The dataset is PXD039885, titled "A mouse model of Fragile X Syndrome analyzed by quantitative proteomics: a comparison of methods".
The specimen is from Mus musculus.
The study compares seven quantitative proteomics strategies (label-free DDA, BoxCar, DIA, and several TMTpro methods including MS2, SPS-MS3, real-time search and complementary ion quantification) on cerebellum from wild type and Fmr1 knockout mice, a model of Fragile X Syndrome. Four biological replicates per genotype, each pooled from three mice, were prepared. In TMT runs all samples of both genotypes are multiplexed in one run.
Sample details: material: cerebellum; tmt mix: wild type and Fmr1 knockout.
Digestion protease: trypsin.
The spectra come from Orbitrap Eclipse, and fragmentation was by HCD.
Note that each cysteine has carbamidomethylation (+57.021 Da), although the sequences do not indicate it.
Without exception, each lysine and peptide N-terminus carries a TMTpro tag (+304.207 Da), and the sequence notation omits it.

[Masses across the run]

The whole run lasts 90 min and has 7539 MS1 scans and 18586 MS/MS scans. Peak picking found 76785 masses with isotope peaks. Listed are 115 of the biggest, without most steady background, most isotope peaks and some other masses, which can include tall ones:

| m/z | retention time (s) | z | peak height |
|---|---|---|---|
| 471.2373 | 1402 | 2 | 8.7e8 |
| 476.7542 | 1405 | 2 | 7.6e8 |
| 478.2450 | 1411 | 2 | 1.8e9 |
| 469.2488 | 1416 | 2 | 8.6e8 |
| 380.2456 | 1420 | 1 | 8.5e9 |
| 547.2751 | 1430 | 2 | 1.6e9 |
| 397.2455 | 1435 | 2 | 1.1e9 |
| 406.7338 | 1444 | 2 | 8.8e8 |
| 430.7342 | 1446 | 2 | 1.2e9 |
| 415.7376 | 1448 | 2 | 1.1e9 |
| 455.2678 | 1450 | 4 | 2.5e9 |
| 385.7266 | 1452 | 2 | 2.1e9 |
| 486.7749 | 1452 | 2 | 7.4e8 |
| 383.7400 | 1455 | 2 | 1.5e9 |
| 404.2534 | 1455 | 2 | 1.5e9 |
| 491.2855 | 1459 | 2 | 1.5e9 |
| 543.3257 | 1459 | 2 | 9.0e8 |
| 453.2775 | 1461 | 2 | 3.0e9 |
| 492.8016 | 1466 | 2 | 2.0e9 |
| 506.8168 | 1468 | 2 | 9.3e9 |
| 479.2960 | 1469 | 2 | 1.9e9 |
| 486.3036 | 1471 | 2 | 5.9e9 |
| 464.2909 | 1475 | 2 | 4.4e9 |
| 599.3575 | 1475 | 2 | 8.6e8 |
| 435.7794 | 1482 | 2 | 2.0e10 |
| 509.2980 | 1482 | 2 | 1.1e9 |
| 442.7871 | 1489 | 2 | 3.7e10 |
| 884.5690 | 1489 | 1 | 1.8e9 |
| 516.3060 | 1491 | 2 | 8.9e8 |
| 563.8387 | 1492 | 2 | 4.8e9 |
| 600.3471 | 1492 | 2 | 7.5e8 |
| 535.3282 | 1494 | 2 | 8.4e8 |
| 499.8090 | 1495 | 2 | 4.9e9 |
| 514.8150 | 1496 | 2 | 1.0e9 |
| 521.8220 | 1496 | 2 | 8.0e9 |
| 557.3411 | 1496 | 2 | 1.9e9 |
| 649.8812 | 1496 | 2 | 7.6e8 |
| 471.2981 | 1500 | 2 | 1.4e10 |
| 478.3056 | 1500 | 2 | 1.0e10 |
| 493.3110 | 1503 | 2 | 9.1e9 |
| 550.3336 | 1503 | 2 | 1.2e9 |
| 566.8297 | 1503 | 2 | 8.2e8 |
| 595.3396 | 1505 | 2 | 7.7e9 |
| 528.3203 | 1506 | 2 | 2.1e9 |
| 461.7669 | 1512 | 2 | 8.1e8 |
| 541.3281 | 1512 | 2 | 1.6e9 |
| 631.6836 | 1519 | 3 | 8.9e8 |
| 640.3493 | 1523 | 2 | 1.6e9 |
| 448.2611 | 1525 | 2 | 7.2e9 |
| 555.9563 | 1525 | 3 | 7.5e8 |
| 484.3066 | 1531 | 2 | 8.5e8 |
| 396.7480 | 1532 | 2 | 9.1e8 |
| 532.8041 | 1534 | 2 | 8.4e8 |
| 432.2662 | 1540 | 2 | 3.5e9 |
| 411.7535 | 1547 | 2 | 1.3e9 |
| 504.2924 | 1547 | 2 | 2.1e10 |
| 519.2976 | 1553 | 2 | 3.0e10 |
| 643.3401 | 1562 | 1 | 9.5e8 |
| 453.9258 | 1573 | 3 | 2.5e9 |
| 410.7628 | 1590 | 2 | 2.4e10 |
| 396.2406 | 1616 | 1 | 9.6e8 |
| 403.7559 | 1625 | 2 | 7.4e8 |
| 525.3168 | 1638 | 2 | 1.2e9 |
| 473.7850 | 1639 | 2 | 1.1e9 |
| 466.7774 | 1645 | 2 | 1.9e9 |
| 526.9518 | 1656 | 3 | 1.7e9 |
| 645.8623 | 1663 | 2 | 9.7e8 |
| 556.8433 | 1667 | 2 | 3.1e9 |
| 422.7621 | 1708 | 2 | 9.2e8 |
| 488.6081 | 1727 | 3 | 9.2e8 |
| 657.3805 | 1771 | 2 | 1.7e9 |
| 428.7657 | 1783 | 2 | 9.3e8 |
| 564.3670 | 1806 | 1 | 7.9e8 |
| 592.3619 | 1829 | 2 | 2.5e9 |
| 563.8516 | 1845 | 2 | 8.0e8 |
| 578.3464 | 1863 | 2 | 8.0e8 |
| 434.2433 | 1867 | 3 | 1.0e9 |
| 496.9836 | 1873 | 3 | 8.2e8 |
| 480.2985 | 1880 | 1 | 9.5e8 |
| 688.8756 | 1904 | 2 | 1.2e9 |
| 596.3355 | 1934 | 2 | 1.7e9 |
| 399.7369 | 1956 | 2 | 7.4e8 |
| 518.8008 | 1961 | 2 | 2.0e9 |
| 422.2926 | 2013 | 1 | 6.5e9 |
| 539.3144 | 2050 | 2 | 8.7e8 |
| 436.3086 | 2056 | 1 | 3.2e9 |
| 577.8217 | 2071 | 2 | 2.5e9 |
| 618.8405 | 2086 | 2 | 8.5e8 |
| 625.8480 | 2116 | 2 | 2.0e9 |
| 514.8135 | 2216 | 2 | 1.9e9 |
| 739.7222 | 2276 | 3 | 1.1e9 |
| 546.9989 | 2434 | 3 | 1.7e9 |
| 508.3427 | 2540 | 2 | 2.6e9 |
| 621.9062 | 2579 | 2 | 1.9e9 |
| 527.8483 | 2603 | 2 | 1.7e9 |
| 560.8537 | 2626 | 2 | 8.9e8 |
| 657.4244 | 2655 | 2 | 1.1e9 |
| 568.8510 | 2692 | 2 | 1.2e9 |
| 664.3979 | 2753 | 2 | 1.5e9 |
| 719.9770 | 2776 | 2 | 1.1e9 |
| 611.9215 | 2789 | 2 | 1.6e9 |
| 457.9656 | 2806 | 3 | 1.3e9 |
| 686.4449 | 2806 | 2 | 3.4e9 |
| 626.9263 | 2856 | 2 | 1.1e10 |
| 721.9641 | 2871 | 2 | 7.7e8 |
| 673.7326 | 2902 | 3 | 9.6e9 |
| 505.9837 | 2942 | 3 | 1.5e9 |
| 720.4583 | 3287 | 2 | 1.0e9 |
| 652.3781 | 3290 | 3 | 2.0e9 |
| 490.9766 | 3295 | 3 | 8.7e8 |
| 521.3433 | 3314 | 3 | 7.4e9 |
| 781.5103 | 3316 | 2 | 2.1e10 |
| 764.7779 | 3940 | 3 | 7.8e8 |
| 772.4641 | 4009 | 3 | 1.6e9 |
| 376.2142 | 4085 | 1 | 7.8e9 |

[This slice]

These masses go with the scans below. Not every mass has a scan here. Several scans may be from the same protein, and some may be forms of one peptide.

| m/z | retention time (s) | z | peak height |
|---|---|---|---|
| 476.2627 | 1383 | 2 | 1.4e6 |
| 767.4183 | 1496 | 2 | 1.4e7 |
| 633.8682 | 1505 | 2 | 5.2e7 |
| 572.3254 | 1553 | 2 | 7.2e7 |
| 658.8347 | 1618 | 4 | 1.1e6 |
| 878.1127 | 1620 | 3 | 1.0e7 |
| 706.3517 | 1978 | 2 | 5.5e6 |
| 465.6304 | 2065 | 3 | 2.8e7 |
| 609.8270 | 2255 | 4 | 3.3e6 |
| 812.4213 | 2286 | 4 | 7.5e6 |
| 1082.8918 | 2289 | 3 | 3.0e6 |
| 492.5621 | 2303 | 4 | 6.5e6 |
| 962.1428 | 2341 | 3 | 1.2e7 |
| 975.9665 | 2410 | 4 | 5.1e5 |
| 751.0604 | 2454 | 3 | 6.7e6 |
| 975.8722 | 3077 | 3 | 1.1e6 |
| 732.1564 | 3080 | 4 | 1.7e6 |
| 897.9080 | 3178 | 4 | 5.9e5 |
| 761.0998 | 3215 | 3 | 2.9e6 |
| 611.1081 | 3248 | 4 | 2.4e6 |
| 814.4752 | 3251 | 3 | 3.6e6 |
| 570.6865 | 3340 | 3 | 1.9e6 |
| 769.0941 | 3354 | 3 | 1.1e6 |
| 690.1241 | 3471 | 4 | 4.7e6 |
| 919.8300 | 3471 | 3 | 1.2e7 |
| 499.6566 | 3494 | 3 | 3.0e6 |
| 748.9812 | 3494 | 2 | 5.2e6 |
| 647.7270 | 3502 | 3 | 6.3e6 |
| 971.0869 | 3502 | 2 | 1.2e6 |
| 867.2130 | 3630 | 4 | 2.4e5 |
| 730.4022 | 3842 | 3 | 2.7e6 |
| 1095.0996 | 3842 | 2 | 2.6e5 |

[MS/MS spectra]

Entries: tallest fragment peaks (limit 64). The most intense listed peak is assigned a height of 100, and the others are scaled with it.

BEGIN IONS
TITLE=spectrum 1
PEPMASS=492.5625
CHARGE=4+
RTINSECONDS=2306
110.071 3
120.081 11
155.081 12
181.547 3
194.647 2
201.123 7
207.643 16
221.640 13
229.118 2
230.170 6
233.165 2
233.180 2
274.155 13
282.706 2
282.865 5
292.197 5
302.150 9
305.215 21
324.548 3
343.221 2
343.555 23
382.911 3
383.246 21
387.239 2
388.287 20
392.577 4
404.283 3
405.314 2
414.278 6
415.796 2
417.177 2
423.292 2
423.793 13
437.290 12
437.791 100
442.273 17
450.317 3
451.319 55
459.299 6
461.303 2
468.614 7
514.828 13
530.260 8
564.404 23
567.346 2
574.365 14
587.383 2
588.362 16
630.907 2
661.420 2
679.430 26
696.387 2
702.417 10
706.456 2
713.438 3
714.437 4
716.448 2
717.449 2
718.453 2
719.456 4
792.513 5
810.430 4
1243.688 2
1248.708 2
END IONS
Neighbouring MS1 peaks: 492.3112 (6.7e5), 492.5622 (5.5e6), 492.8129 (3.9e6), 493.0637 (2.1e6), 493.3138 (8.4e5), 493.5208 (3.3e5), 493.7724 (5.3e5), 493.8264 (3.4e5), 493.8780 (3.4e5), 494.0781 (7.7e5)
Assigned peaks: 110.071 -> immonium H | 120.081 -> immonium F | 155.081 -> internal PG | 201.123 -> internal LD-CO | 221.640 -> b1^2+ | 229.118 -> internal LD | 282.706 -> y2^2+ | 292.197 -> b2^3+ | 302.150 -> internal PGF | 305.215 -> cleaved tag | 324.548 -> b3^3+ | 343.555 -> b4^3+ | 392.577 -> b5^3+ | 414.278 -> a1 | 437.791 -> b2^2+ | 442.273 -> b1 | 451.319 -> y1 | 468.614 -> b7^3+ | 514.828 -> b4^2+ | 530.260 -> internal PGFLD | 564.404 -> y2 | 587.383 -> internal KPG | 588.362 -> b5^2+ | 661.420 -> y3-H2O | 679.430 -> y3 | 702.417 -> b7^2+ | 792.513 -> y4
Proposed sequence: HKPGFLDLK [99%]
Source protein: Talin-2 (Tln2, Q71LX4)

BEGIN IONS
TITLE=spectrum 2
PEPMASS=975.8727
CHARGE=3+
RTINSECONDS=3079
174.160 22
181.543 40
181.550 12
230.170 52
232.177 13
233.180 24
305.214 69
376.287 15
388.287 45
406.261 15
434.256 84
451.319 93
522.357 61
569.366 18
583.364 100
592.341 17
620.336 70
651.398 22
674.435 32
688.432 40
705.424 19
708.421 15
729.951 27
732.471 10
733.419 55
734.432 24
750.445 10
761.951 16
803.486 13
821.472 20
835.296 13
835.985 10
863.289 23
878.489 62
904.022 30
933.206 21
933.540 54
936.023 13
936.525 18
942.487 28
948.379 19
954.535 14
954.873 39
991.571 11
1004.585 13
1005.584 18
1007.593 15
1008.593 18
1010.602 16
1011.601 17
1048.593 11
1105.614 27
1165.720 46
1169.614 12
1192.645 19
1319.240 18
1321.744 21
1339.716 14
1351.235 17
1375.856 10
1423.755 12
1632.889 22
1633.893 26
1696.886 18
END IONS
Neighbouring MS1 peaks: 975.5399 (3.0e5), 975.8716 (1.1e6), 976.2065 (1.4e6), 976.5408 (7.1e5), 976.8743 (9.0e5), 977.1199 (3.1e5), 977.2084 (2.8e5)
Assigned peaks: 305.214 -> cleaved tag | 406.261 -> a1 | 434.256 -> b1 | 451.319 -> y1 | 522.357 -> y2 | 583.364 -> b4^2+ | 592.341 -> a2 | 620.336 -> b2 | 651.398 -> y3 | 688.432 -> b6^2+ | 705.424 -> a3 | 732.471 -> internal WIK | 733.419 -> b3 | 734.432 -> y4-CH4SO | 761.951 -> b7^2+ | 821.472 -> y5-CH4SO | 878.489 -> y6-CH4SO | 936.023 -> b11^2+ | 936.525 -> b11^2+ 13C | 942.487 -> y6 | 954.535 -> p-CH4SO^3+ | 954.873 -> p-CH4SO^3+ 13C | 991.571 -> y7-CH4SO | 1048.593 -> y8-CH4SO | 1105.614 -> y9-CH4SO | 1165.720 -> b4 | 1169.614 -> y9 | 1192.645 -> y10-CH4SO | 1339.716 -> y11-CH4SO | 1375.856 -> b6 | 1696.886 -> y14-CH4SO
Proposed sequence: EWIKPIM(+15.99)FSGGIGSM(+15.99)EAK [99%]
Source protein: Phosphoribosylformylglycinamidine synthase (Pfas, Q5SUR0)

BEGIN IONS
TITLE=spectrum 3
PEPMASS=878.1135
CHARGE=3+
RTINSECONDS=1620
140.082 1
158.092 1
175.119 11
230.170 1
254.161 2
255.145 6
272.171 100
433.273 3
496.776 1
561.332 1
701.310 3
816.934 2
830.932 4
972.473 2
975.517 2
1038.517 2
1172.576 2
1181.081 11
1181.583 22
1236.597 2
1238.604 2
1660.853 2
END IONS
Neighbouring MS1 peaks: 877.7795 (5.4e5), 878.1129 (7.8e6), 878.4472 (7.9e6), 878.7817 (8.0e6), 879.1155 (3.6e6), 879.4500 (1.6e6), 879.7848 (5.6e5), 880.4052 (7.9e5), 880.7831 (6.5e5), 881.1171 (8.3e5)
Assigned peaks: 158.092 -> y1-NH3 | 175.119 -> y1 | 254.161 -> y2-H2O | 255.145 -> y2-NH3 | 272.171 -> y2 | 433.273 -> b1 | 496.776 -> b6^2+ | 561.332 -> b2 | 830.932 -> b13^2+ | 972.473 -> y10 | 975.517 -> b6-NH3 | 1038.517 -> b18^2+ | 1172.576 -> b21-NH3^2+ | 1181.081 -> b21^2+ | 1181.583 -> b21^2+ 13C | 1660.853 -> b13
Proposed sequence: QQTSSRPQASVGEPSSSGLGDPR [90%]
Source protein: Zinc finger CCCH domain-containing protein 4 (Zc3h4, Q6ZPZ3)

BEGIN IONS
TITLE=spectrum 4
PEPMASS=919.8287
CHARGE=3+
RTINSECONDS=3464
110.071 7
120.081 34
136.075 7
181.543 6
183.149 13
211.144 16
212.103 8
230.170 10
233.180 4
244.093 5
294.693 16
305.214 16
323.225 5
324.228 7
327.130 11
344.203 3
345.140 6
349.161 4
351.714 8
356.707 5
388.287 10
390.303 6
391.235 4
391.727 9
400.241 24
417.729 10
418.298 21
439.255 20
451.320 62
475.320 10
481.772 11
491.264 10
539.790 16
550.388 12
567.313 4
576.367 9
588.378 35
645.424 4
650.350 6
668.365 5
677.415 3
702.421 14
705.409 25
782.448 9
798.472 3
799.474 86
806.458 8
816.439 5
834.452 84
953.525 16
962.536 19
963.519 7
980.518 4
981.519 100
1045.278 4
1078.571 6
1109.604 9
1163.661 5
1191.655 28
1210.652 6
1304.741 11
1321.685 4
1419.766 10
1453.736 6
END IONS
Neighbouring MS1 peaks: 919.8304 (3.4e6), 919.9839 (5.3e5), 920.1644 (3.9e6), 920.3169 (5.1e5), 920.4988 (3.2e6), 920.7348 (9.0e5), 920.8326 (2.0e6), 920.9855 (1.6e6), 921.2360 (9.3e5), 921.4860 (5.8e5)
Assigned peaks: 110.071 -> immonium H | 120.081 -> immonium F | 136.075 -> immonium Y | 183.149 -> internal PL-CO | 211.144 -> internal PL | 212.103 -> internal PN | 244.093 -> internal DQ | 294.693 -> y2^2+ | 305.214 -> cleaved tag | 324.228 -> internal PLI | 327.130 -> internal DQT-H2O | 345.140 -> internal DQT | 349.161 -> internal PNH | 351.714 -> y3^2+ | 390.303 -> a1 | 391.727 -> y4-NH3^2+ | 400.241 -> y4^2+ | 418.298 -> b1 | 439.255 -> internal PLID | 451.320 -> y1 | 475.320 -> b2 | 481.772 -> y5^2+ | 567.313 -> internal PLIDQ | 576.367 -> b3 | 588.378 -> y2 | 668.365 -> internal PLIDQT | 677.415 -> a4 | 702.421 -> y3 | 705.409 -> b4 | 782.448 -> y4-NH3 | 799.474 -> y4 | 806.458 -> a5 | 816.439 -> b5-H2O | 834.452 -> b5 | 953.525 -> a6 | 962.536 -> y5 | 963.519 -> b6-H2O | 981.519 -> b6 | 1078.571 -> b7 | 1109.604 -> y6 | 1163.661 -> a8 | 1191.655 -> b8 | 1210.652 -> y7 | 1304.741 -> b9 | 1321.685 -> y8-NH3 | 1419.766 -> b10 | 1453.736 -> y9
Proposed sequence: LGTEEFPLIDQTFYPNHK [99%]
Source protein: Synapsin-1 (Syn1, O88935)

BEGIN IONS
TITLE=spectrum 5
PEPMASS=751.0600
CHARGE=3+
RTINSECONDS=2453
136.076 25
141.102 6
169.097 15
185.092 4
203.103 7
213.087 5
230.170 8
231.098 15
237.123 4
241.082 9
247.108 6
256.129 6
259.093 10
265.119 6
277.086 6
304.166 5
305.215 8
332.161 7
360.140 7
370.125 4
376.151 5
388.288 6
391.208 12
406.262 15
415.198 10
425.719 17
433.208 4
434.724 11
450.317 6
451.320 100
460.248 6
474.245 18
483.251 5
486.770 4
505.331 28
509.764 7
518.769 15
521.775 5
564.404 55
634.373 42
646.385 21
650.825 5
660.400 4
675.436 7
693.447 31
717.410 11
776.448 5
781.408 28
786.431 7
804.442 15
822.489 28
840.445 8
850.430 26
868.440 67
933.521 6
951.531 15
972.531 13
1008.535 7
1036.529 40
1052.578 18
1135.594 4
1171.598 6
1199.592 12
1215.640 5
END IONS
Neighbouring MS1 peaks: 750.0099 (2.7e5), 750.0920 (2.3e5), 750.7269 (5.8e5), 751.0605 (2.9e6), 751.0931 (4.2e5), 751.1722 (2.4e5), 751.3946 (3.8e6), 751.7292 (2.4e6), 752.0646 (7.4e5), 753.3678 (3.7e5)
Assigned peaks: 136.076 -> immonium Y | 141.102 -> internal PA-CO | 169.097 -> internal PA | 185.092 -> internal SP | 203.103 -> internal TE-CO | 213.087 -> internal TE-H2O | 231.098 -> internal TE | 237.123 -> internal YT-CO | 241.082 -> internal EE-H2O | 247.108 -> internal YT-H2O | 256.129 -> internal SPA | 259.093 -> internal EE | 265.119 -> internal YT | 277.086 -> internal EM(+15.99) | 305.215 -> cleaved tag | 332.161 -> internal PAY | 360.140 -> internal TEE | 376.151 -> internal VEM(+15.99) | 406.262 -> b1 | 433.208 -> internal PAYT | 451.320 -> y1 | 505.331 -> b2 | 564.404 -> y2 | 634.373 -> b3 | 675.436 -> y3-H2O | 693.447 -> y3 | 717.410 -> b4-CH4SO | 781.408 -> b4 | 804.442 -> b5-CH4SO | 822.489 -> y4 | 840.445 -> a5 | 850.430 -> b5-H2O | 868.440 -> b5 | 933.521 -> y5-H2O | 951.531 -> y5 | 972.531 -> b7-CH4SO | 1008.535 -> a7 | 1036.529 -> b7 | 1052.578 -> y6 | 1135.594 -> b8-CH4SO | 1171.598 -> a8 | 1199.592 -> b8 | 1215.640 -> y7
Proposed sequence: TVEM(+15.99)SPAYTEEELK [99%]
Source protein: Nucleobindin-1 (Nucb1, Q02819)

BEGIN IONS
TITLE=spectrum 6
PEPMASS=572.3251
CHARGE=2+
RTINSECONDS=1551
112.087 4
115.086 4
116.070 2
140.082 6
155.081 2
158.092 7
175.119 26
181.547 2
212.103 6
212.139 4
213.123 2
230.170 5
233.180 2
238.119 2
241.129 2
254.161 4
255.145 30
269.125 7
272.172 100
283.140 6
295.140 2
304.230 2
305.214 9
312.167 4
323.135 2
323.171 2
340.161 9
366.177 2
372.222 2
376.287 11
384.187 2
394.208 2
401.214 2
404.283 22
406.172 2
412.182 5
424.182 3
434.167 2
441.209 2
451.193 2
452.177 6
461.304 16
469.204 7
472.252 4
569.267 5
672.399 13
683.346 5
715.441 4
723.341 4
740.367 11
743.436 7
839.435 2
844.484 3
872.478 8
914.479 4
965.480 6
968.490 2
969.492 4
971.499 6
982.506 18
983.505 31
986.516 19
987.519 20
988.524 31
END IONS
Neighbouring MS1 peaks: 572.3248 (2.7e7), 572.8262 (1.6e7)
Assigned peaks: 112.087 -> immonium R-NH3 | 155.081 -> internal GP | 158.092 -> y1-NH3 | 175.119 -> y1 | 212.103 -> internal PN | 254.161 -> y2-H2O | 255.145 -> y2-NH3 | 269.125 -> internal GPN | 272.172 -> y2 | 283.140 -> internal PNA | 305.214 -> cleaved tag | 340.161 -> internal GPNA | 376.287 -> a1 | 384.187 -> y3-NH3 | 401.214 -> y3 | 404.283 -> b1 | 412.182 -> internal PNAE | 461.304 -> b2 | 472.252 -> y4 | 569.267 -> y5-NH3 | 672.399 -> b4 | 683.346 -> y6 | 715.441 -> a5 | 723.341 -> y7-NH3 | 740.367 -> y7 | 743.436 -> b5 | 844.484 -> a6 | 872.478 -> b6
Proposed sequence: VGPNAEPR [99%]
Source protein: RAB11-binding protein RELCH (Relch, Q148V7)

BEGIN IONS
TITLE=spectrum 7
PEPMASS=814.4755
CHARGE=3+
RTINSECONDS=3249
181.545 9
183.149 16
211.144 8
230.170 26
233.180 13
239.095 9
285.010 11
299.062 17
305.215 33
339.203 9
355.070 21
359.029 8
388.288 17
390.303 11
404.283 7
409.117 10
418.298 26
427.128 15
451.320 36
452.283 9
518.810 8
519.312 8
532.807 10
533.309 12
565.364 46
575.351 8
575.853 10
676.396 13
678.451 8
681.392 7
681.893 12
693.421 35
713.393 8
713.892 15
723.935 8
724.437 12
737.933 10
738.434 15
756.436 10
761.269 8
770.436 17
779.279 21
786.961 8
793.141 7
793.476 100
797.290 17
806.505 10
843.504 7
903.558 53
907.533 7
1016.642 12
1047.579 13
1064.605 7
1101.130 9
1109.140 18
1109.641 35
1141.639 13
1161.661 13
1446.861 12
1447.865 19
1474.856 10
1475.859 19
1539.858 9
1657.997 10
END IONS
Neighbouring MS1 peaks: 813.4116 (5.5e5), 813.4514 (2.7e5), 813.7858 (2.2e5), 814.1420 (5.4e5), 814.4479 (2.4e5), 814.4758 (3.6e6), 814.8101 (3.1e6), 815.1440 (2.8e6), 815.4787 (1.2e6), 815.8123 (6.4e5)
Assigned peaks: 305.215 -> cleaved tag | 339.203 -> internal PIQ | 390.303 -> a1 | 418.298 -> b1 | 451.320 -> y1 | 452.283 -> y5^2+ | 532.807 -> b6^2+ | 533.309 -> b6^2+ 13C | 565.364 -> b2 | 676.396 -> y3-NH3 | 678.451 -> b3 | 693.421 -> y3 | 713.393 -> b9^2+ | 793.141 -> p-CH4SO^3+ | 793.476 -> b4 | 806.505 -> y4 | 903.558 -> y5 | 1016.642 -> y6 | 1047.579 -> b6-NH3 | 1064.605 -> b6 | 1474.856 -> b10-CH4SO | 1475.859 -> b10-CH4SO 13C
Proposed sequence: LFLDRDLM(+15.99)TLPIQNK [99%]
Source protein: Ferrochelatase, mitochondrial (Fech, P22315)

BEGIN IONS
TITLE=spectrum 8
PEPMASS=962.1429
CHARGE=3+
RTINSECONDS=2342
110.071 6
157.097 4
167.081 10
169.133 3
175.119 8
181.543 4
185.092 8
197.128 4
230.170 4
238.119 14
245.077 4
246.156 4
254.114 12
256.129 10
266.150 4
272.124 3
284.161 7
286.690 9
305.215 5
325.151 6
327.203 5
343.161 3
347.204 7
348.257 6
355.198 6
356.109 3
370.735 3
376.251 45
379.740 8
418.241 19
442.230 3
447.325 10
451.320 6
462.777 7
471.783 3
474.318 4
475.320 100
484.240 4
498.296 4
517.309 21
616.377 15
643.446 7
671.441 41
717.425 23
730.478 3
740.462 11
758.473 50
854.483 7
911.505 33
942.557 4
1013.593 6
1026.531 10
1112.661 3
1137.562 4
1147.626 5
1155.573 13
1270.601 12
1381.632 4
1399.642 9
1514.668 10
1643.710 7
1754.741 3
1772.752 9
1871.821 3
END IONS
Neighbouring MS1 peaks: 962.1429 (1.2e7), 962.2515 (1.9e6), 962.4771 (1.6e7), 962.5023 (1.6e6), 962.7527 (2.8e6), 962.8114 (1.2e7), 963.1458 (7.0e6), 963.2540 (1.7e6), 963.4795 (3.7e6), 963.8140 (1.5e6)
Assigned peaks: 110.071 -> immonium H | 157.097 -> internal SP-CO | 167.081 -> internal SP-H2O | 169.133 -> internal VP-CO | 175.119 -> y1 | 185.092 -> internal SP | 197.128 -> internal VP | 238.119 -> internal PSA-H2O | 245.077 -> internal ED | 246.156 -> y2 | 254.114 -> internal SPS-H2O | 256.129 -> internal PSA | 266.150 -> internal PVS-H2O | 272.124 -> internal SPS | 284.161 -> internal PVS | 305.215 -> cleaved tag | 343.161 -> internal SPSA | 347.204 -> y3 | 348.257 -> a1 | 355.198 -> internal PSAV | 376.251 -> b1 | 418.241 -> y4 | 447.325 -> a2 | 475.320 -> b2 | 484.240 -> internal PSAVE | 517.309 -> y5 | 616.377 -> y6 | 643.446 -> a4 | 671.441 -> b4 | 717.425 -> y7 | 730.478 -> a5 | 740.462 -> b5-H2O | 758.473 -> b5 | 854.483 -> y8 | 911.505 -> y9 | 942.557 -> b7 | 1013.593 -> b8 | 1026.531 -> y10 | 1112.661 -> b9 | 1137.562 -> y11-H2O | 1155.573 -> y11 | 1270.601 -> y12 | 1381.632 -> y13-H2O | 1399.642 -> y13 | 1514.668 -> y14 | 1643.710 -> y15 | 1754.741 -> y16-H2O | 1772.752 -> y16 | 1871.821 -> y17
Proposed sequence: AVPVSPSAVEEDEDEDGHTVVATAR [99%]
Source protein: Tight junction protein 1 (Tjp1, P39447)

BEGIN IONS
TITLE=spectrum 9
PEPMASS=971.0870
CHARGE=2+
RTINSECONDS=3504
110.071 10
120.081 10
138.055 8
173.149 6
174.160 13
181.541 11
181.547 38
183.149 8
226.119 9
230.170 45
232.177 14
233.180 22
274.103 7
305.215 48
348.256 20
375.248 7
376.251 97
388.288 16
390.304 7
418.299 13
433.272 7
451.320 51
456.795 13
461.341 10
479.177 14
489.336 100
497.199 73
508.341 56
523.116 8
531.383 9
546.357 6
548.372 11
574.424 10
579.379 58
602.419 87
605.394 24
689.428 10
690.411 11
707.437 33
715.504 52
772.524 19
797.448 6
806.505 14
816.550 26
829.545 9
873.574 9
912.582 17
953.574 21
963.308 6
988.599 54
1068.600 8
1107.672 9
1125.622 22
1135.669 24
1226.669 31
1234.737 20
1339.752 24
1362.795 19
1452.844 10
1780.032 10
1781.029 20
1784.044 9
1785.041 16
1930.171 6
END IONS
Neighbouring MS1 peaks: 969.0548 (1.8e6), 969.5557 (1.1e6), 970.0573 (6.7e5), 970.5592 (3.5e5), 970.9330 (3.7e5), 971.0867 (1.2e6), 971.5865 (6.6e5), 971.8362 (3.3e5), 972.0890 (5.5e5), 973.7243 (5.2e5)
Assigned peaks: 120.081 -> immonium F | 274.103 -> internal TGD | 305.215 -> cleaved tag | 348.256 -> a1 | 376.251 -> b1 | 451.320 -> y1 | 461.341 -> a2 | 489.336 -> b2 | 508.341 -> y2 | 574.424 -> a3 | 579.379 -> y3 | 602.419 -> b3 | 689.428 -> y4-H2O | 690.411 -> y4-NH3 | 707.437 -> y4 | 715.504 -> b4 | 806.505 -> y5 | 816.550 -> b5 | 873.574 -> b6 | 953.574 -> y6 | 988.599 -> b7 | 1068.600 -> y7 | 1107.672 -> a8 | 1125.622 -> y8 | 1135.669 -> b8 | 1226.669 -> y9 | 1234.737 -> b9 | 1339.752 -> y10 | 1362.795 -> b10 | 1452.844 -> y11
Proposed sequence: ALLLTGDFVQAGK [99%]
Source protein: Large ribosomal subunit protein mL46 (Mrpl46, Q9EQI8)

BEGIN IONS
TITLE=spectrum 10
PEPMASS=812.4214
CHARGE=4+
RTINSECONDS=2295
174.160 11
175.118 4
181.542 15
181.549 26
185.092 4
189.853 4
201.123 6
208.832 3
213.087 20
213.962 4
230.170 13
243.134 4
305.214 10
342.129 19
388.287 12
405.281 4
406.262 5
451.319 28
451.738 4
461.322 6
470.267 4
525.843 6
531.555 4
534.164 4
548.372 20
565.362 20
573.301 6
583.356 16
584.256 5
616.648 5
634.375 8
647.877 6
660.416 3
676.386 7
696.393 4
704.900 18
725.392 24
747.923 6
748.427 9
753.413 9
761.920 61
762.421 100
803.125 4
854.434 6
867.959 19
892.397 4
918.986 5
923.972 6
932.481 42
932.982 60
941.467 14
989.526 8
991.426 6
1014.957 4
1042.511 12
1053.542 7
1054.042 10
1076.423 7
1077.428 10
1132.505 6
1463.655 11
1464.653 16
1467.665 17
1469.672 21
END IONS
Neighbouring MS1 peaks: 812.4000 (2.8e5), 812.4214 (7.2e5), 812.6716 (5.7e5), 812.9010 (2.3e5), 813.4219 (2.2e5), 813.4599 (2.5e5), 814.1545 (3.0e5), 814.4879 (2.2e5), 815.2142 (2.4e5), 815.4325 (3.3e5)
Assigned peaks: 305.214 -> cleaved tag | 342.129 -> internal PDE | 451.319 -> y1 | 461.322 -> b3^2+ | 525.843 -> b4^2+ | 565.362 -> y2 | 583.356 -> b5^2+ | 584.256 -> internal PDEIE | 647.877 -> b6^2+ | 676.386 -> b7^2+ | 704.900 -> b8^2+ | 725.392 -> y3 | 753.413 -> b9-NH3^2+ | 761.920 -> b9^2+ | 762.421 -> b9^2+ 13C | 854.434 -> y4 | 867.959 -> b11^2+ | 923.972 -> b12-NH3^2+ | 932.481 -> b12^2+ | 932.982 -> b12^2+ 13C | 941.467 -> y5 | 1042.511 -> y6 | 1053.542 -> b14^2+ | 1054.042 -> b14^2+ 13C
Proposed sequence: KAIEDEGGNPDEIEVTSECNK [99%]
Source protein: Scaffold attachment factor B1 (Safb, D3YXK2)

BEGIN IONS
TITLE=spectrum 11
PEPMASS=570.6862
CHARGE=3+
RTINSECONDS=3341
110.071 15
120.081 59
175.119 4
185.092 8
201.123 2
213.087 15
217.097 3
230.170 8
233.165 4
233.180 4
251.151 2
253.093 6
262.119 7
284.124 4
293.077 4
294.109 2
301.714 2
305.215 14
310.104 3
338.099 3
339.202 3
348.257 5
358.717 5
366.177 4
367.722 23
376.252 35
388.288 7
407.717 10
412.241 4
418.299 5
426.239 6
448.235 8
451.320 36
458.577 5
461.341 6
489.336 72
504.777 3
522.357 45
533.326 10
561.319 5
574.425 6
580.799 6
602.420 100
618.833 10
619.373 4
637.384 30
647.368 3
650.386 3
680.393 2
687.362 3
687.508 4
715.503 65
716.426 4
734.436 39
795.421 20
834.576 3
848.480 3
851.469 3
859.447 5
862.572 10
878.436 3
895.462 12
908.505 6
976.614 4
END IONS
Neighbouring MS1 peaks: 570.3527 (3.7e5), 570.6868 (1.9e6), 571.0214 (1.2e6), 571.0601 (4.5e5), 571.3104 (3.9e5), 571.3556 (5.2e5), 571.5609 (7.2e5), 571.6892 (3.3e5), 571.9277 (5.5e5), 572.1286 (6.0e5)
Assigned peaks: 120.081 -> immonium F | 185.092 -> internal PD-CO | 213.087 -> internal PD | 262.119 -> internal FN | 284.124 -> internal PDA | 305.215 -> cleaved tag | 348.257 -> a1 | 358.717 -> y4-H2O^2+ | 367.722 -> y4^2+ | 376.252 -> b1 | 451.320 -> y1 | 461.341 -> a2 | 489.336 -> b2 | 522.357 -> y2 | 574.425 -> a3 | 602.420 -> b3 | 619.373 -> y3-H2O | 637.384 -> y3 | 687.508 -> a4 | 715.503 -> b4 | 716.426 -> y4-H2O | 734.436 -> y4 | 834.576 -> a5 | 848.480 -> y5 | 862.572 -> b5 | 976.614 -> b6
Proposed sequence: AIILFNPDAK [99%]
Source protein: Retinoic acid receptor RXR-beta (Rxrb, P28704)

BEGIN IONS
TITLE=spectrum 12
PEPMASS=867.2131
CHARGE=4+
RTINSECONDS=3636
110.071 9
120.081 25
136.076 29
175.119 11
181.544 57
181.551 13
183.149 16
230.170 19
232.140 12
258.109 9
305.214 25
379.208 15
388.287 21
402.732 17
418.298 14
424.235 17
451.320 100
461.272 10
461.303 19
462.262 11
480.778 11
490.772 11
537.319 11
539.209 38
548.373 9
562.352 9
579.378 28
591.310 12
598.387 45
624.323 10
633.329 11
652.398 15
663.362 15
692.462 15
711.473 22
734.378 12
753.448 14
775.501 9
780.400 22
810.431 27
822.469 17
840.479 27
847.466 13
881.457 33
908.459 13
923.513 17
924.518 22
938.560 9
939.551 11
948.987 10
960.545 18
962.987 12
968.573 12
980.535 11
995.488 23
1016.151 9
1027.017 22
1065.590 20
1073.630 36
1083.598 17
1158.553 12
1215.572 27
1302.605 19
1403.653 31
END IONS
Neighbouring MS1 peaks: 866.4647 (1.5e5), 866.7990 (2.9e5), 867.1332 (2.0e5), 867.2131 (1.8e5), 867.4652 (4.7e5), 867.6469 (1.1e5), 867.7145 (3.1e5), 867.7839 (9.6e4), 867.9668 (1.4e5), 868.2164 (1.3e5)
Assigned peaks: 110.071 -> immonium H | 136.076 -> immonium Y | 305.214 -> cleaved tag | 424.235 -> b4^2+ | 451.320 -> y1 | 480.778 -> b5^2+ | 537.319 -> b6^2+ | 562.352 -> y2-NH3 | 579.378 -> y2 | 692.462 -> y3 | 734.378 -> b3 | 775.501 -> y4-CH4SO | 822.469 -> y4-NH3 | 847.466 -> b4 | 881.457 -> b12^2+ | 938.560 -> y5-CH4SO | 960.545 -> b5 | 962.987 -> b13^2+ | 1027.017 -> b14^2+ | 1073.630 -> b6
Proposed sequence: EYHILLPM(+15.99)SLDEYQVAQLYM(+15.99)IQK [90%]
Source protein: Membrane-associated phosphatidylinositol transfer protein 1 (Pitpnm1, O35954)

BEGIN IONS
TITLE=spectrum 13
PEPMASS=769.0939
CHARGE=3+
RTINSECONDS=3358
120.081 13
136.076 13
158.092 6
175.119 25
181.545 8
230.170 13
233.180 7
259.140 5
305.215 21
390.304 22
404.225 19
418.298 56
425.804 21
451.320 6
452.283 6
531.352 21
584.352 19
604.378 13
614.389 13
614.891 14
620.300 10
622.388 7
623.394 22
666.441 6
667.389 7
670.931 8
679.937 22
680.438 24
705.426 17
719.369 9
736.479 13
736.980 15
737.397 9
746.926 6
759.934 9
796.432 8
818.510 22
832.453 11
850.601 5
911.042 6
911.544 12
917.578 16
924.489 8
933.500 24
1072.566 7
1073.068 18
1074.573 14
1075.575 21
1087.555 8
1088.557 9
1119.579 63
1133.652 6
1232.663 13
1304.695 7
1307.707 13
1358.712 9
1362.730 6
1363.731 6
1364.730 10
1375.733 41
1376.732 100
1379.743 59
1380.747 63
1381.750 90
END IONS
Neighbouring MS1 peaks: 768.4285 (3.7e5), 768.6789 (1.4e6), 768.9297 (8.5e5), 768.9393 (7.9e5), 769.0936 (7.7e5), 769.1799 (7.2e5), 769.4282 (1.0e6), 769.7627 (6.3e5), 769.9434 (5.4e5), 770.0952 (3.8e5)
Assigned peaks: 120.081 -> immonium F | 158.092 -> y1-NH3 | 175.119 -> y1 | 305.215 -> cleaved tag | 452.283 -> b1 | 737.397 -> b10^2+ | 1075.575 -> y10
Proposed sequence: FPRPMSPLQDVSTIIGSR [90%]
Source protein: RAB11-binding protein RELCH (Relch, Q148V7)
Probably co-isolated: LWTLVSEQTR, charge 2, m/z 768.94; its peaks: 404.225 -> y3 | 604.378 -> b2 | 620.300 -> y5 | 705.426 -> b3 | 719.369 -> y6 | 818.510 -> b4 | 832.453 -> y7 | 917.578 -> b5 | 933.500 -> y8 | 1119.579 -> y9 | 1133.652 -> b7

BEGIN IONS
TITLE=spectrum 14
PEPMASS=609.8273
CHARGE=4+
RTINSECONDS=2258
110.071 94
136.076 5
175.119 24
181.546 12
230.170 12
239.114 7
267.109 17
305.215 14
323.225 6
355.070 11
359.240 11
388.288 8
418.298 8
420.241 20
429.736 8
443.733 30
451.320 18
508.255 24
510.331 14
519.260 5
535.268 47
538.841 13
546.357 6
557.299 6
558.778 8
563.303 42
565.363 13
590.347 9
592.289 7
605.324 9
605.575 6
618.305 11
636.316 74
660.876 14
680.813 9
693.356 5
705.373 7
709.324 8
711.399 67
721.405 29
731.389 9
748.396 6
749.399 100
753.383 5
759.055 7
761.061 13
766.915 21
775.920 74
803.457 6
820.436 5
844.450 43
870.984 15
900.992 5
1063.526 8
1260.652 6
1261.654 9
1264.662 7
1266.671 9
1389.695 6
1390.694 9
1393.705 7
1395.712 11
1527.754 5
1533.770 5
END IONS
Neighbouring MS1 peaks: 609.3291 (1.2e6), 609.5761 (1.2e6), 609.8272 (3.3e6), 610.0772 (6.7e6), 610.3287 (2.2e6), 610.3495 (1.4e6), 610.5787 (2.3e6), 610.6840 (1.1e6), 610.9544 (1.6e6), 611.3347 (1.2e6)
Assigned peaks: 110.071 -> immonium H | 136.076 -> immonium Y | 175.119 -> y1 | 305.215 -> cleaved tag | 420.241 -> b1 | 443.733 -> y7^2+ | 535.268 -> b2 | 563.303 -> b9^3+ | 605.324 -> p-H2O^4+ | 605.575 -> p-NH3^4+ | 636.316 -> y5 | 731.389 -> y6-H2O | 749.399 -> y6 | 766.915 -> b8-H2O^2+ | 775.920 -> b8^2+ | 844.450 -> b9^2+ | 900.992 -> b10^2+
Proposed sequence: DDFKSSVYHLM(+15.99)NSLR [30%]; else DDFKSSVYLHM(+15.99)NSLR [20%]; else none of these [50%]
The peaks leave doubt about the order of one residue pair.

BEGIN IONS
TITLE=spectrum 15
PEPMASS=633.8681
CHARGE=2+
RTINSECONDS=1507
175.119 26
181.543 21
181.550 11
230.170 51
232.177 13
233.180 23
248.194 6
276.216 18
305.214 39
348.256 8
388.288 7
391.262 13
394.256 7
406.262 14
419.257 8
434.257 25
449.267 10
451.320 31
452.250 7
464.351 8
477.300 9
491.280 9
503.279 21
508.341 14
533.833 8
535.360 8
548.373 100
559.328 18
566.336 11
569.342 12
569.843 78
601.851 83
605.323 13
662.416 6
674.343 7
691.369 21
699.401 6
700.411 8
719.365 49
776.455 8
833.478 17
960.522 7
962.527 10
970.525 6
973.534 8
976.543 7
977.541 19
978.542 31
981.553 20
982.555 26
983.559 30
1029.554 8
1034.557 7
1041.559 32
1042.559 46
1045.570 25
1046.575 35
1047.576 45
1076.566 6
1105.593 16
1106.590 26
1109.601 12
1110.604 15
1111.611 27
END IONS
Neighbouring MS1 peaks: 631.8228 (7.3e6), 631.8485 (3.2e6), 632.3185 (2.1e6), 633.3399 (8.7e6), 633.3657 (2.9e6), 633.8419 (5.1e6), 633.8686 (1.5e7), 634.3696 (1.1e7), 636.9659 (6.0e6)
Assigned peaks: 305.214 -> cleaved tag | 406.262 -> a1 | 434.257 -> b1 | 451.320 -> y1 | 491.280 -> b2 | 548.373 -> y2 | 605.323 -> b4 | 662.416 -> y3 | 691.369 -> a5 | 719.365 -> b5 | 776.455 -> y5 | 833.478 -> y6
Proposed sequence: EGGGNPK [99%]
Source protein: Talin-2 (Tln2, Q71LX4)

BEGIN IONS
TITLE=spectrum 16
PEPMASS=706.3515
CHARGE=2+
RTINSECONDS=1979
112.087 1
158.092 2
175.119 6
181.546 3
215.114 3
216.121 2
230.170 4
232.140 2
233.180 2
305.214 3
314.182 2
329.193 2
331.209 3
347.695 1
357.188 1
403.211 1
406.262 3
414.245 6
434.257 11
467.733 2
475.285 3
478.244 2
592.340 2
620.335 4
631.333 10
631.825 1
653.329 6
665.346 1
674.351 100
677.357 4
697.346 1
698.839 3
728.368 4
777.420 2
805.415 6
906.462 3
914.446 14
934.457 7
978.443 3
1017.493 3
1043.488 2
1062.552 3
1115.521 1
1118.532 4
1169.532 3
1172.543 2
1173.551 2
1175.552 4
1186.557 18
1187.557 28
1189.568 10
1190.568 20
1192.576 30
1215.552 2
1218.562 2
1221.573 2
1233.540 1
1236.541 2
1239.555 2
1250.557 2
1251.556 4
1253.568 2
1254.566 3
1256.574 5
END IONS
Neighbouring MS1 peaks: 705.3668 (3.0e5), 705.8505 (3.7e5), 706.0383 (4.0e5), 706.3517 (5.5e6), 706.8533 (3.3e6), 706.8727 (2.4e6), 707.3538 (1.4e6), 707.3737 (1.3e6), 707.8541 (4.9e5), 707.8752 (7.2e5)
Assigned peaks: 112.087 -> immonium R-NH3 | 158.092 -> y1-NH3 | 175.119 -> y1 | 215.114 -> y2-NH3 | 232.140 -> y2 | 305.214 -> cleaved tag | 314.182 -> y3-NH3 | 331.209 -> y3 | 406.262 -> a1 | 414.245 -> y4-CH4SO | 434.257 -> b1 | 478.244 -> y4 | 592.340 -> a2 | 620.335 -> b2 | 674.351 -> p-CH4SO^2+ | 677.357 -> b3 | 697.346 -> p-H2O^2+ | 728.368 -> y7-CH4SO | 777.420 -> a4 | 805.415 -> b4 | 906.462 -> a5 | 914.446 -> y8-CH4SO | 934.457 -> b5 | 978.443 -> y8 | 1017.493 -> b6-CH4SO
Proposed sequence: EWGQEM(+15.99)VGR [99%]
Source protein: Synaptic vesicle 2-related protein (Svop, Q8BFT9)

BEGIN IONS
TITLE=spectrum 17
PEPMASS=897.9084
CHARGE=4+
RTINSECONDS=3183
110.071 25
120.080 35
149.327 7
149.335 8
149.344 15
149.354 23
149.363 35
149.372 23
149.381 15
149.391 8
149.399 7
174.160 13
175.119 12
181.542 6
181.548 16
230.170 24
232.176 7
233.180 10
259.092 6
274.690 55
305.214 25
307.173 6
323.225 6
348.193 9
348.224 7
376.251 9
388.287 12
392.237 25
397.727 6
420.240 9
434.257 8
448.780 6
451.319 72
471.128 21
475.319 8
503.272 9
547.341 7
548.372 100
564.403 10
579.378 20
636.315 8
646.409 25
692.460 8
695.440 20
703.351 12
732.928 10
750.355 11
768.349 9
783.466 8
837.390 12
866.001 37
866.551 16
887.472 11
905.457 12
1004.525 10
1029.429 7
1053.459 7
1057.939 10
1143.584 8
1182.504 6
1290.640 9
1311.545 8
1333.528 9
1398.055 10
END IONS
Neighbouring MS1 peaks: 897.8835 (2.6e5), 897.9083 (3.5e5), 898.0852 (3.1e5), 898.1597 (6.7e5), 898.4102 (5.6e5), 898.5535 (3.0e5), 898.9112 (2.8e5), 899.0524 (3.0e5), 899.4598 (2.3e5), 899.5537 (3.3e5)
Assigned peaks: 110.071 -> immonium H | 120.080 -> immonium F | 259.092 -> internal EE | 274.690 -> y2^2+ | 305.214 -> cleaved tag | 348.224 -> y3^2+ | 420.240 -> b1 | 451.319 -> y1 | 548.372 -> y2 | 636.315 -> b3 | 695.440 -> y3 | 750.355 -> b4 | 837.390 -> b5 | 1029.429 -> b15^2+ | 1053.459 -> b7 | 1057.939 -> b16^2+ | 1182.504 -> b8 | 1311.545 -> b9 | 1333.528 -> b21^2+ | 1398.055 -> b22^2+
Proposed sequence: DSENSSEEEFFDAHEGFSDSDEVFPK [99%]
Source protein: Membrane-associated phosphatidylinositol transfer protein 1 (Pitpnm1, O35954)

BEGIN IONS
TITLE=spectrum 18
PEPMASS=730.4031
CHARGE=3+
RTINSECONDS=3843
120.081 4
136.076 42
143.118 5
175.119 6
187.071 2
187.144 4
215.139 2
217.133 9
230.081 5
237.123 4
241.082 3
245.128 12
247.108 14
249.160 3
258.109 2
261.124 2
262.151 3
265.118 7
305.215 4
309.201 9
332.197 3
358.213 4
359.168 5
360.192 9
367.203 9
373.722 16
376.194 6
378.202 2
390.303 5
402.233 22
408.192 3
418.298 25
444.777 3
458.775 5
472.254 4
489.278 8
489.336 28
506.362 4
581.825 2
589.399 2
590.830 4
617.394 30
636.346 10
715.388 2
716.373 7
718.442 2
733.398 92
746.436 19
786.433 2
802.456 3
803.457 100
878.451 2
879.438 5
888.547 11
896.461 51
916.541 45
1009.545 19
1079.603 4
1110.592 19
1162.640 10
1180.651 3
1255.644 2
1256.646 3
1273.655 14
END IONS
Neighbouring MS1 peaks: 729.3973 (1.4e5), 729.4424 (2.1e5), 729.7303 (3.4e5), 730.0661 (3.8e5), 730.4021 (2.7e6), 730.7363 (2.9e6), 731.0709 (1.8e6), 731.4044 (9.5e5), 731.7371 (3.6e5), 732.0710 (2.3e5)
Assigned peaks: 120.081 -> immonium F | 136.076 -> immonium Y | 175.119 -> y1 | 187.071 -> internal EG | 187.144 -> internal TL-CO | 215.139 -> internal TL | 217.133 -> internal PF-CO | 237.123 -> internal YT-CO | 245.128 -> internal PF | 247.108 -> internal YT-H2O | 258.109 -> internal QE | 261.124 -> internal YP | 262.151 -> y2 | 265.118 -> internal YT | 305.215 -> cleaved tag | 358.213 -> internal PFI | 359.168 -> y3-NH3 | 360.192 -> internal IYT-H2O | 367.203 -> y6^2+ | 376.194 -> y3 | 378.202 -> internal IYT | 390.303 -> a1 | 408.192 -> internal YPF | 418.298 -> b1 | 472.254 -> y4-NH3 | 489.278 -> y4 | 489.336 -> b2 | 589.399 -> a3 | 617.394 -> b3 | 636.346 -> y5 | 715.388 -> y6-H2O | 716.373 -> y6-NH3 | 718.442 -> a4 | 733.398 -> y6 | 746.436 -> b4 | 786.433 -> b5-NH3 | 803.457 -> b5 | 878.451 -> y7-H2O | 879.438 -> y7-NH3 | 888.547 -> a6 | 896.461 -> y7 | 916.541 -> b6 | 1009.545 -> y8 | 1079.603 -> b7 | 1110.592 -> y9 | 1162.640 -> b8-H2O | 1180.651 -> b8 | 1255.644 -> y10-H2O | 1256.646 -> y10-H2O 13C | 1273.655 -> y10
Proposed sequence: LAQEGIYTLYPFINSR [99%]
Source protein: RNA cytosine C(5)-methyltransferase NSUN2 (Nsun2, Q1HFZ0)

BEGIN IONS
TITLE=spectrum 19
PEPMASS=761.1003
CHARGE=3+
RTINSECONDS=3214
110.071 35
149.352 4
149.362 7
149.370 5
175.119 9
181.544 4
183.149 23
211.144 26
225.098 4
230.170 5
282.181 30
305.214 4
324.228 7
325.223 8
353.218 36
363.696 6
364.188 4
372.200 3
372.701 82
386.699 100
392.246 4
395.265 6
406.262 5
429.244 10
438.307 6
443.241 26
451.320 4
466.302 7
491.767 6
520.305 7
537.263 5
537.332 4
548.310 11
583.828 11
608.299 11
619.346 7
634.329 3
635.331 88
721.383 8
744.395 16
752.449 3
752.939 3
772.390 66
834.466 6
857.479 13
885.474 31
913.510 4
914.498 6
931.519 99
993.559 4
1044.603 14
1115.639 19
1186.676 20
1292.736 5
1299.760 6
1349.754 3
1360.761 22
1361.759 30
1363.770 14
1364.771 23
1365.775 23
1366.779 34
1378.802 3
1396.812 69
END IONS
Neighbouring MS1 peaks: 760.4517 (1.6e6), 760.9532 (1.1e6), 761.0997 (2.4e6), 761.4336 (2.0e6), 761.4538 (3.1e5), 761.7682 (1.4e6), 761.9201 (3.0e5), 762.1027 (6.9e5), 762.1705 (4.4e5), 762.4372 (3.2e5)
Assigned peaks: 110.071 -> immonium H | 175.119 -> y1 | 183.149 -> internal IP-CO | 211.144 -> internal IP | 282.181 -> internal PLA | 305.214 -> cleaved tag | 324.228 -> internal IPL | 353.218 -> internal PLAA | 386.699 -> b4^2+ | 392.246 -> b1 | 395.265 -> internal IPLA | 443.241 -> b5^2+ | 466.302 -> internal PLAAL | 491.767 -> b6^2+ | 520.305 -> b2 | 537.263 -> y5 | 548.310 -> b7^2+ | 583.828 -> b8^2+ | 608.299 -> y6 | 619.346 -> b9^2+ | 635.331 -> b3 | 721.383 -> y7 | 744.395 -> a4 | 772.390 -> b4 | 834.466 -> y8 | 857.479 -> a5 | 885.474 -> b5 | 913.510 -> y9-H2O | 914.498 -> y9-NH3 | 931.519 -> y9 | 1044.603 -> y10 | 1115.639 -> y11 | 1186.676 -> y12 | 1299.760 -> y13 | 1378.802 -> y14-H2O | 1396.812 -> y14
Proposed sequence: SQDHIPLAALPLLATSSSR [99%]
Source protein: Membrane-associated phosphatidylinositol transfer protein 1 (Pitpnm1, O35954)

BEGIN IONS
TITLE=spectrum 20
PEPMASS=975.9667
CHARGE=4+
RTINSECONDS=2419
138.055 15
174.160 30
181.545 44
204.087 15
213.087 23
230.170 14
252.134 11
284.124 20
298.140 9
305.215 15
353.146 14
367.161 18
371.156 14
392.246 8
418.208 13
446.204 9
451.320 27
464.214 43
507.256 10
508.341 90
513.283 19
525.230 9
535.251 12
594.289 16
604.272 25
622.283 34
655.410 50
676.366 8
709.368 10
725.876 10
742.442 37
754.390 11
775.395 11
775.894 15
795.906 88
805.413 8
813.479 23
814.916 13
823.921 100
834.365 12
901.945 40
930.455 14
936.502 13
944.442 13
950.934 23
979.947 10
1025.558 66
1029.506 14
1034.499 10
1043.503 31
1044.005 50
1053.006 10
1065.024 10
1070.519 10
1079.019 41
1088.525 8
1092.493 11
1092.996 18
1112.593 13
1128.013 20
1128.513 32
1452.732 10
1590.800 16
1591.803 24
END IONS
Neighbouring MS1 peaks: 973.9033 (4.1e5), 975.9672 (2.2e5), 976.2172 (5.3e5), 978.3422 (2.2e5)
Assigned peaks: 213.087 -> internal PD | 252.134 -> internal PPG | 284.124 -> internal GPE | 298.140 -> internal PEA | 305.215 -> cleaved tag | 367.161 -> internal PDGP | 371.156 -> internal PDAS | 392.246 -> b1 | 451.320 -> y1 | 464.214 -> internal PPGPD | 508.341 -> y2 | 513.283 -> y7^2+ | 525.230 -> internal PGPDAS | 535.251 -> internal PPGPDA | 655.410 -> y3 | 709.368 -> b4 | 725.876 -> b12^2+ | 742.442 -> y4 | 754.390 -> b13^2+ | 775.395 -> y13^2+ | 775.894 -> y13^2+ 13C | 795.906 -> b14-H3PO4^2+ | 813.479 -> y5 | 814.916 -> y14-H2O^2+ | 823.921 -> y14^2+ | 901.945 -> b16-H3PO4^2+ | 930.455 -> b17-H3PO4^2+ | 936.502 -> b6 | 950.934 -> b16^2+ | 1025.558 -> y7 | 1043.503 -> b19-H3PO4^2+ | 1044.005 -> b19-H3PO4^2+ 13C | 1079.019 -> b20-H3PO4^2+ | 1092.493 -> b19^2+ | 1092.996 -> b19^2+ 13C | 1112.593 -> y8 | 1128.013 -> b20^2+ | 1128.513 -> b20^2+ 13C | 1452.732 -> y12 | 1590.800 -> b14-H3PO4 | 1591.803 -> b14-H3PO4 13C
Proposed sequence: SSTEARPGTSTAGT(+79.97)PDGPEAPPGPDASPDASFGK [98%]
Source protein: Membrane-associated phosphatidylinositol transfer protein 1 (Pitpnm1, O35954)

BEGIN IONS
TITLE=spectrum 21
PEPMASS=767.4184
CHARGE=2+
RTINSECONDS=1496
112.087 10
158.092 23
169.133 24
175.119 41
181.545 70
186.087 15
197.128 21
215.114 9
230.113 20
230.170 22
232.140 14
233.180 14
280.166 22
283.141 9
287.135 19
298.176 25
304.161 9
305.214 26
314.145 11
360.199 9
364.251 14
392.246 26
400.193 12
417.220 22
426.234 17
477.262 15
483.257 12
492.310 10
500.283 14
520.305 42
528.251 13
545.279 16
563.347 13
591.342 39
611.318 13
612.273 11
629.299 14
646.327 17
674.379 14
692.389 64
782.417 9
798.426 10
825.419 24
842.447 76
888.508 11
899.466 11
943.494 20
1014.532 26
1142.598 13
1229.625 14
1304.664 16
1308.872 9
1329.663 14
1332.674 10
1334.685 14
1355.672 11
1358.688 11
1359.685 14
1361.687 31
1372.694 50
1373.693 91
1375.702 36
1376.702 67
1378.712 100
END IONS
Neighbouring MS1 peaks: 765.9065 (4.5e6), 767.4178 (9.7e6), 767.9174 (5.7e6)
Assigned peaks: 112.087 -> immonium R-NH3 | 158.092 -> y1-NH3 | 175.119 -> y1 | 215.114 -> y2-NH3 | 232.140 -> y2 | 280.166 -> internal TPV-H2O | 287.135 -> internal TQG | 298.176 -> internal TPV | 305.214 -> cleaved tag | 314.145 -> internal QGQ | 360.199 -> y3 | 364.251 -> a1 | 392.246 -> b1 | 400.193 -> y4-NH3 | 417.220 -> y4 | 426.234 -> internal PVTQ | 483.257 -> internal PVTQG | 492.310 -> a2 | 520.305 -> b2 | 528.251 -> y5-NH3 | 545.279 -> y5 | 563.347 -> a3 | 591.342 -> b3 | 611.318 -> internal PVTQGQ | 629.299 -> y6-NH3 | 646.327 -> y6 | 674.379 -> b4-H2O | 692.389 -> b4 | 825.419 -> y8-NH3 | 842.447 -> y8 | 888.508 -> b6 | 943.494 -> y9 | 1014.532 -> y10 | 1142.598 -> y11
Proposed sequence: SQATPVTQGQGR [99%]
Source protein: Synapsin-1 (Syn1, O88935)

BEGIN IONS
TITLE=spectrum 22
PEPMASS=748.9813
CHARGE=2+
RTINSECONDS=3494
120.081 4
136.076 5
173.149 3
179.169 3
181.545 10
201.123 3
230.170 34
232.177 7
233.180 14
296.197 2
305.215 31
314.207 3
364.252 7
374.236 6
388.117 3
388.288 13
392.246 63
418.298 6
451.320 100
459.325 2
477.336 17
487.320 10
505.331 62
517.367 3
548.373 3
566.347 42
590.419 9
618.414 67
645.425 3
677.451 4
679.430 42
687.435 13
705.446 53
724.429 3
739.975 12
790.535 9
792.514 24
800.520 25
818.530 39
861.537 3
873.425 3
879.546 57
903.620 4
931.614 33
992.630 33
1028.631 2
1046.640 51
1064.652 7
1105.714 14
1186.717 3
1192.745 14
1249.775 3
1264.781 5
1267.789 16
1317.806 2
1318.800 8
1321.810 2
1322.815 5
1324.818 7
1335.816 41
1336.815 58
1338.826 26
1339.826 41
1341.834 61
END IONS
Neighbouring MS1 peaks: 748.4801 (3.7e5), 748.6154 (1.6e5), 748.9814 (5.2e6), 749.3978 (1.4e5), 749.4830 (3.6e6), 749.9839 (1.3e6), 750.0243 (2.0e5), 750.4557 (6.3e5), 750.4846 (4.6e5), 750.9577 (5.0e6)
Assigned peaks: 201.123 -> internal IS | 296.197 -> internal IIS-H2O | 305.215 -> cleaved tag | 314.207 -> internal IIS | 364.252 -> a1 | 392.246 -> b1 | 451.320 -> y1 | 477.336 -> a2 | 487.320 -> b2-H2O | 505.331 -> b2 | 566.347 -> y2 | 590.419 -> a3 | 618.414 -> b3 | 677.451 -> a4 | 679.430 -> y3 | 687.435 -> b4-H2O | 705.446 -> b4 | 739.975 -> p-H2O^2+ | 790.535 -> a5 | 792.514 -> y4 | 800.520 -> b5-H2O | 818.530 -> b5 | 861.537 -> y5-H2O | 879.546 -> y5 | 903.620 -> a6 | 931.614 -> b6 | 992.630 -> y6 | 1028.631 -> b7-H2O | 1046.640 -> b7 | 1105.714 -> y7
Proposed sequence: SIISLLDK [90%]; else SLLSILDK [10%]
I/L variants: identical fragment masses.
Source protein: Ryanodine receptor 2 (Ryr2, E9Q401) (or a close relative)

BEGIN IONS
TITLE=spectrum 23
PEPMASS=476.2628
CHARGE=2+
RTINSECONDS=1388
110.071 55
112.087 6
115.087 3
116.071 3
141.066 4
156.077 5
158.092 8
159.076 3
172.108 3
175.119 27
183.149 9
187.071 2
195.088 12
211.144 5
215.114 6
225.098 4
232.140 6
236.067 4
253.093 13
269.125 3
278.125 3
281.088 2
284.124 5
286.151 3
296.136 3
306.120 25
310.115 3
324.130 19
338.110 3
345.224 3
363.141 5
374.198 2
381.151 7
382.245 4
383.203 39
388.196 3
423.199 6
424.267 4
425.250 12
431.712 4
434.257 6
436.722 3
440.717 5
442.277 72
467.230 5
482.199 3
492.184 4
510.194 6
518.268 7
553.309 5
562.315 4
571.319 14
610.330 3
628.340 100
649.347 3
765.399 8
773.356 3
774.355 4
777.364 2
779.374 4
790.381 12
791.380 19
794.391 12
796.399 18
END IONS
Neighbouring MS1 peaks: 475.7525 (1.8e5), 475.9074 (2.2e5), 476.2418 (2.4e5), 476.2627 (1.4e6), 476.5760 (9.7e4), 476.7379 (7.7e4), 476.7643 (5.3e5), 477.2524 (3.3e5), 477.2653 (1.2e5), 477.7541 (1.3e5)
Assigned peaks: 112.087 -> immonium R-NH3 | 158.092 -> y1-NH3 | 175.119 -> y1 | 215.114 -> y2-NH3 | 232.140 -> y2 | 434.257 -> b1 | 518.268 -> y6 | 562.315 -> b3
Proposed sequence: EGAASGR [85%]; else none of these [15%]
Source protein: Phosphoribosylformylglycinamidine synthase (Pfas, Q5SUR0)

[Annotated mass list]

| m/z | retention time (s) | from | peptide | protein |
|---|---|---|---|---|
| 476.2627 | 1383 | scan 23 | EGAASGR | Pfas |
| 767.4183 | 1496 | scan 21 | SQATPVTQGQGR | Syn1 |
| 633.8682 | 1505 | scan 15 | EGGGNPK | Tln2 |
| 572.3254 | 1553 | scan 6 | VGPNAEPR | Relch |
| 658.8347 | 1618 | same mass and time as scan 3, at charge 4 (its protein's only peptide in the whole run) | QQTSSRPQASVGEPSSSGLGDPR | Zc3h4 (rests on one peptide) |
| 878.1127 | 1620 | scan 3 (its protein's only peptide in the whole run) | QQTSSRPQASVGEPSSSGLGDPR | Zc3h4 (rests on one peptide) |
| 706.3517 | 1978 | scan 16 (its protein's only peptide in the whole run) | EWGQEM(+15.99)VGR | Svop (rests on one peptide) |
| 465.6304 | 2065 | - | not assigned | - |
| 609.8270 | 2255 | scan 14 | DDFKSSVYHLM(+15.99)NSLR (only a guess) | - |
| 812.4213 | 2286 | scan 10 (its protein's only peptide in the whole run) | KAIEDEGGNPDEIEVTSECNK | Safb (rests on one peptide) |
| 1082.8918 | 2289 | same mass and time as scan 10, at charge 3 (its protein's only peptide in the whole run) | KAIEDEGGNPDEIEVTSECNK | Safb (rests on one peptide) |
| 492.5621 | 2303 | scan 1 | HKPGFLDLK | Tln2 |
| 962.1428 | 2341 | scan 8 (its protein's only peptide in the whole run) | AVPVSPSAVEEDEDEDGHTVVATAR | Tjp1 (rests on one peptide) |
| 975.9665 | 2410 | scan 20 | SSTEARPGTSTAGT(+79.97)PDGPEAPPGPDASPDASFGK | Pitpnm1 |
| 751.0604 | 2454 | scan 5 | TVEM(+15.99)SPAYTEEELK | Nucb1 |
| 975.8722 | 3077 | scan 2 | EWIKPIM(+15.99)FSGGIGSM(+15.99)EAK | Pfas |
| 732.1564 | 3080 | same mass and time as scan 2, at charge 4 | EWIKPIM(+15.99)FSGGIGSM(+15.99)EAK | Pfas |
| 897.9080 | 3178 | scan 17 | DSENSSEEEFFDAHEGFSDSDEVFPK | Pitpnm1 |
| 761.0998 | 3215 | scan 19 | SQDHIPLAALPLLATSSSR | Pitpnm1 |
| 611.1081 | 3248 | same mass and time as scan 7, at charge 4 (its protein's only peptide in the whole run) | LFLDRDLM(+15.99)TLPIQNK | Fech (rests on one peptide) |
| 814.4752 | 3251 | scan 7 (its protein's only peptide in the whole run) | LFLDRDLM(+15.99)TLPIQNK | Fech (rests on one peptide) |
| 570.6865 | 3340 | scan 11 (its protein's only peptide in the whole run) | AIILFNPDAK | Rxrb (rests on one peptide) |
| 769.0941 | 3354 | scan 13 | FPRPMSPLQDVSTIIGSR | Relch |
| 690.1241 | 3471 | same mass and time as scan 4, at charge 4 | LGTEEFPLIDQTFYPNHK | Syn1 |
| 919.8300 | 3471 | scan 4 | LGTEEFPLIDQTFYPNHK | Syn1 |
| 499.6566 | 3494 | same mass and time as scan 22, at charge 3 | SIISLLDK | Ryr2 (or a close relative) |
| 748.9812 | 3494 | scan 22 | SIISLLDK | Ryr2 (or a close relative) |
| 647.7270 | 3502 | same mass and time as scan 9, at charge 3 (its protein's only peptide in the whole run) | ALLLTGDFVQAGK | Mrpl46 (rests on one peptide) |
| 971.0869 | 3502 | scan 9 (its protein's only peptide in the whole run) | ALLLTGDFVQAGK | Mrpl46 (rests on one peptide) |
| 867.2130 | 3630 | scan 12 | EYHILLPM(+15.99)SLDEYQVAQLYM(+15.99)IQK | Pitpnm1 |
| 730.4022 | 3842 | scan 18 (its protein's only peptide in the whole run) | LAQEGIYTLYPFINSR | Nsun2 (rests on one peptide) |
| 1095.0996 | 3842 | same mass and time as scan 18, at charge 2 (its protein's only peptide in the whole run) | LAQEGIYTLYPFINSR | Nsun2 (rests on one peptide) |

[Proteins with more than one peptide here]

- Scans 1 and 15: 2 peptides of Talin-2 (Tln2, Q71LX4). These scans cover residues 257-265 and 1784-1790 of its 2375 residues.
- Scans 2 and 23: 2 peptides of Phosphoribosylformylglycinamidine synthase (Pfas, Q5SUR0). These scans cover residues 15-21 and 419-436 of its 1337 residues.
- Scans 4 and 21: 2 peptides of Synapsin-1 (Syn1, O88935). These scans cover residues 239-256 and 520-531 of its 706 residues.
- Scans 6 and 13: 2 peptides of RAB11-binding protein RELCH (Relch, Q148V7). These scans cover residues 787-804 and 1073-1080 of its 1216 residues.
- Scans 12, 17, 19 and 20: 4 peptides of Membrane-associated phosphatidylinositol transfer protein 1 (Pitpnm1, O35954). These scans cover residues 5-27, 274-307, 341-366 and 509-527 of its 1243 residues.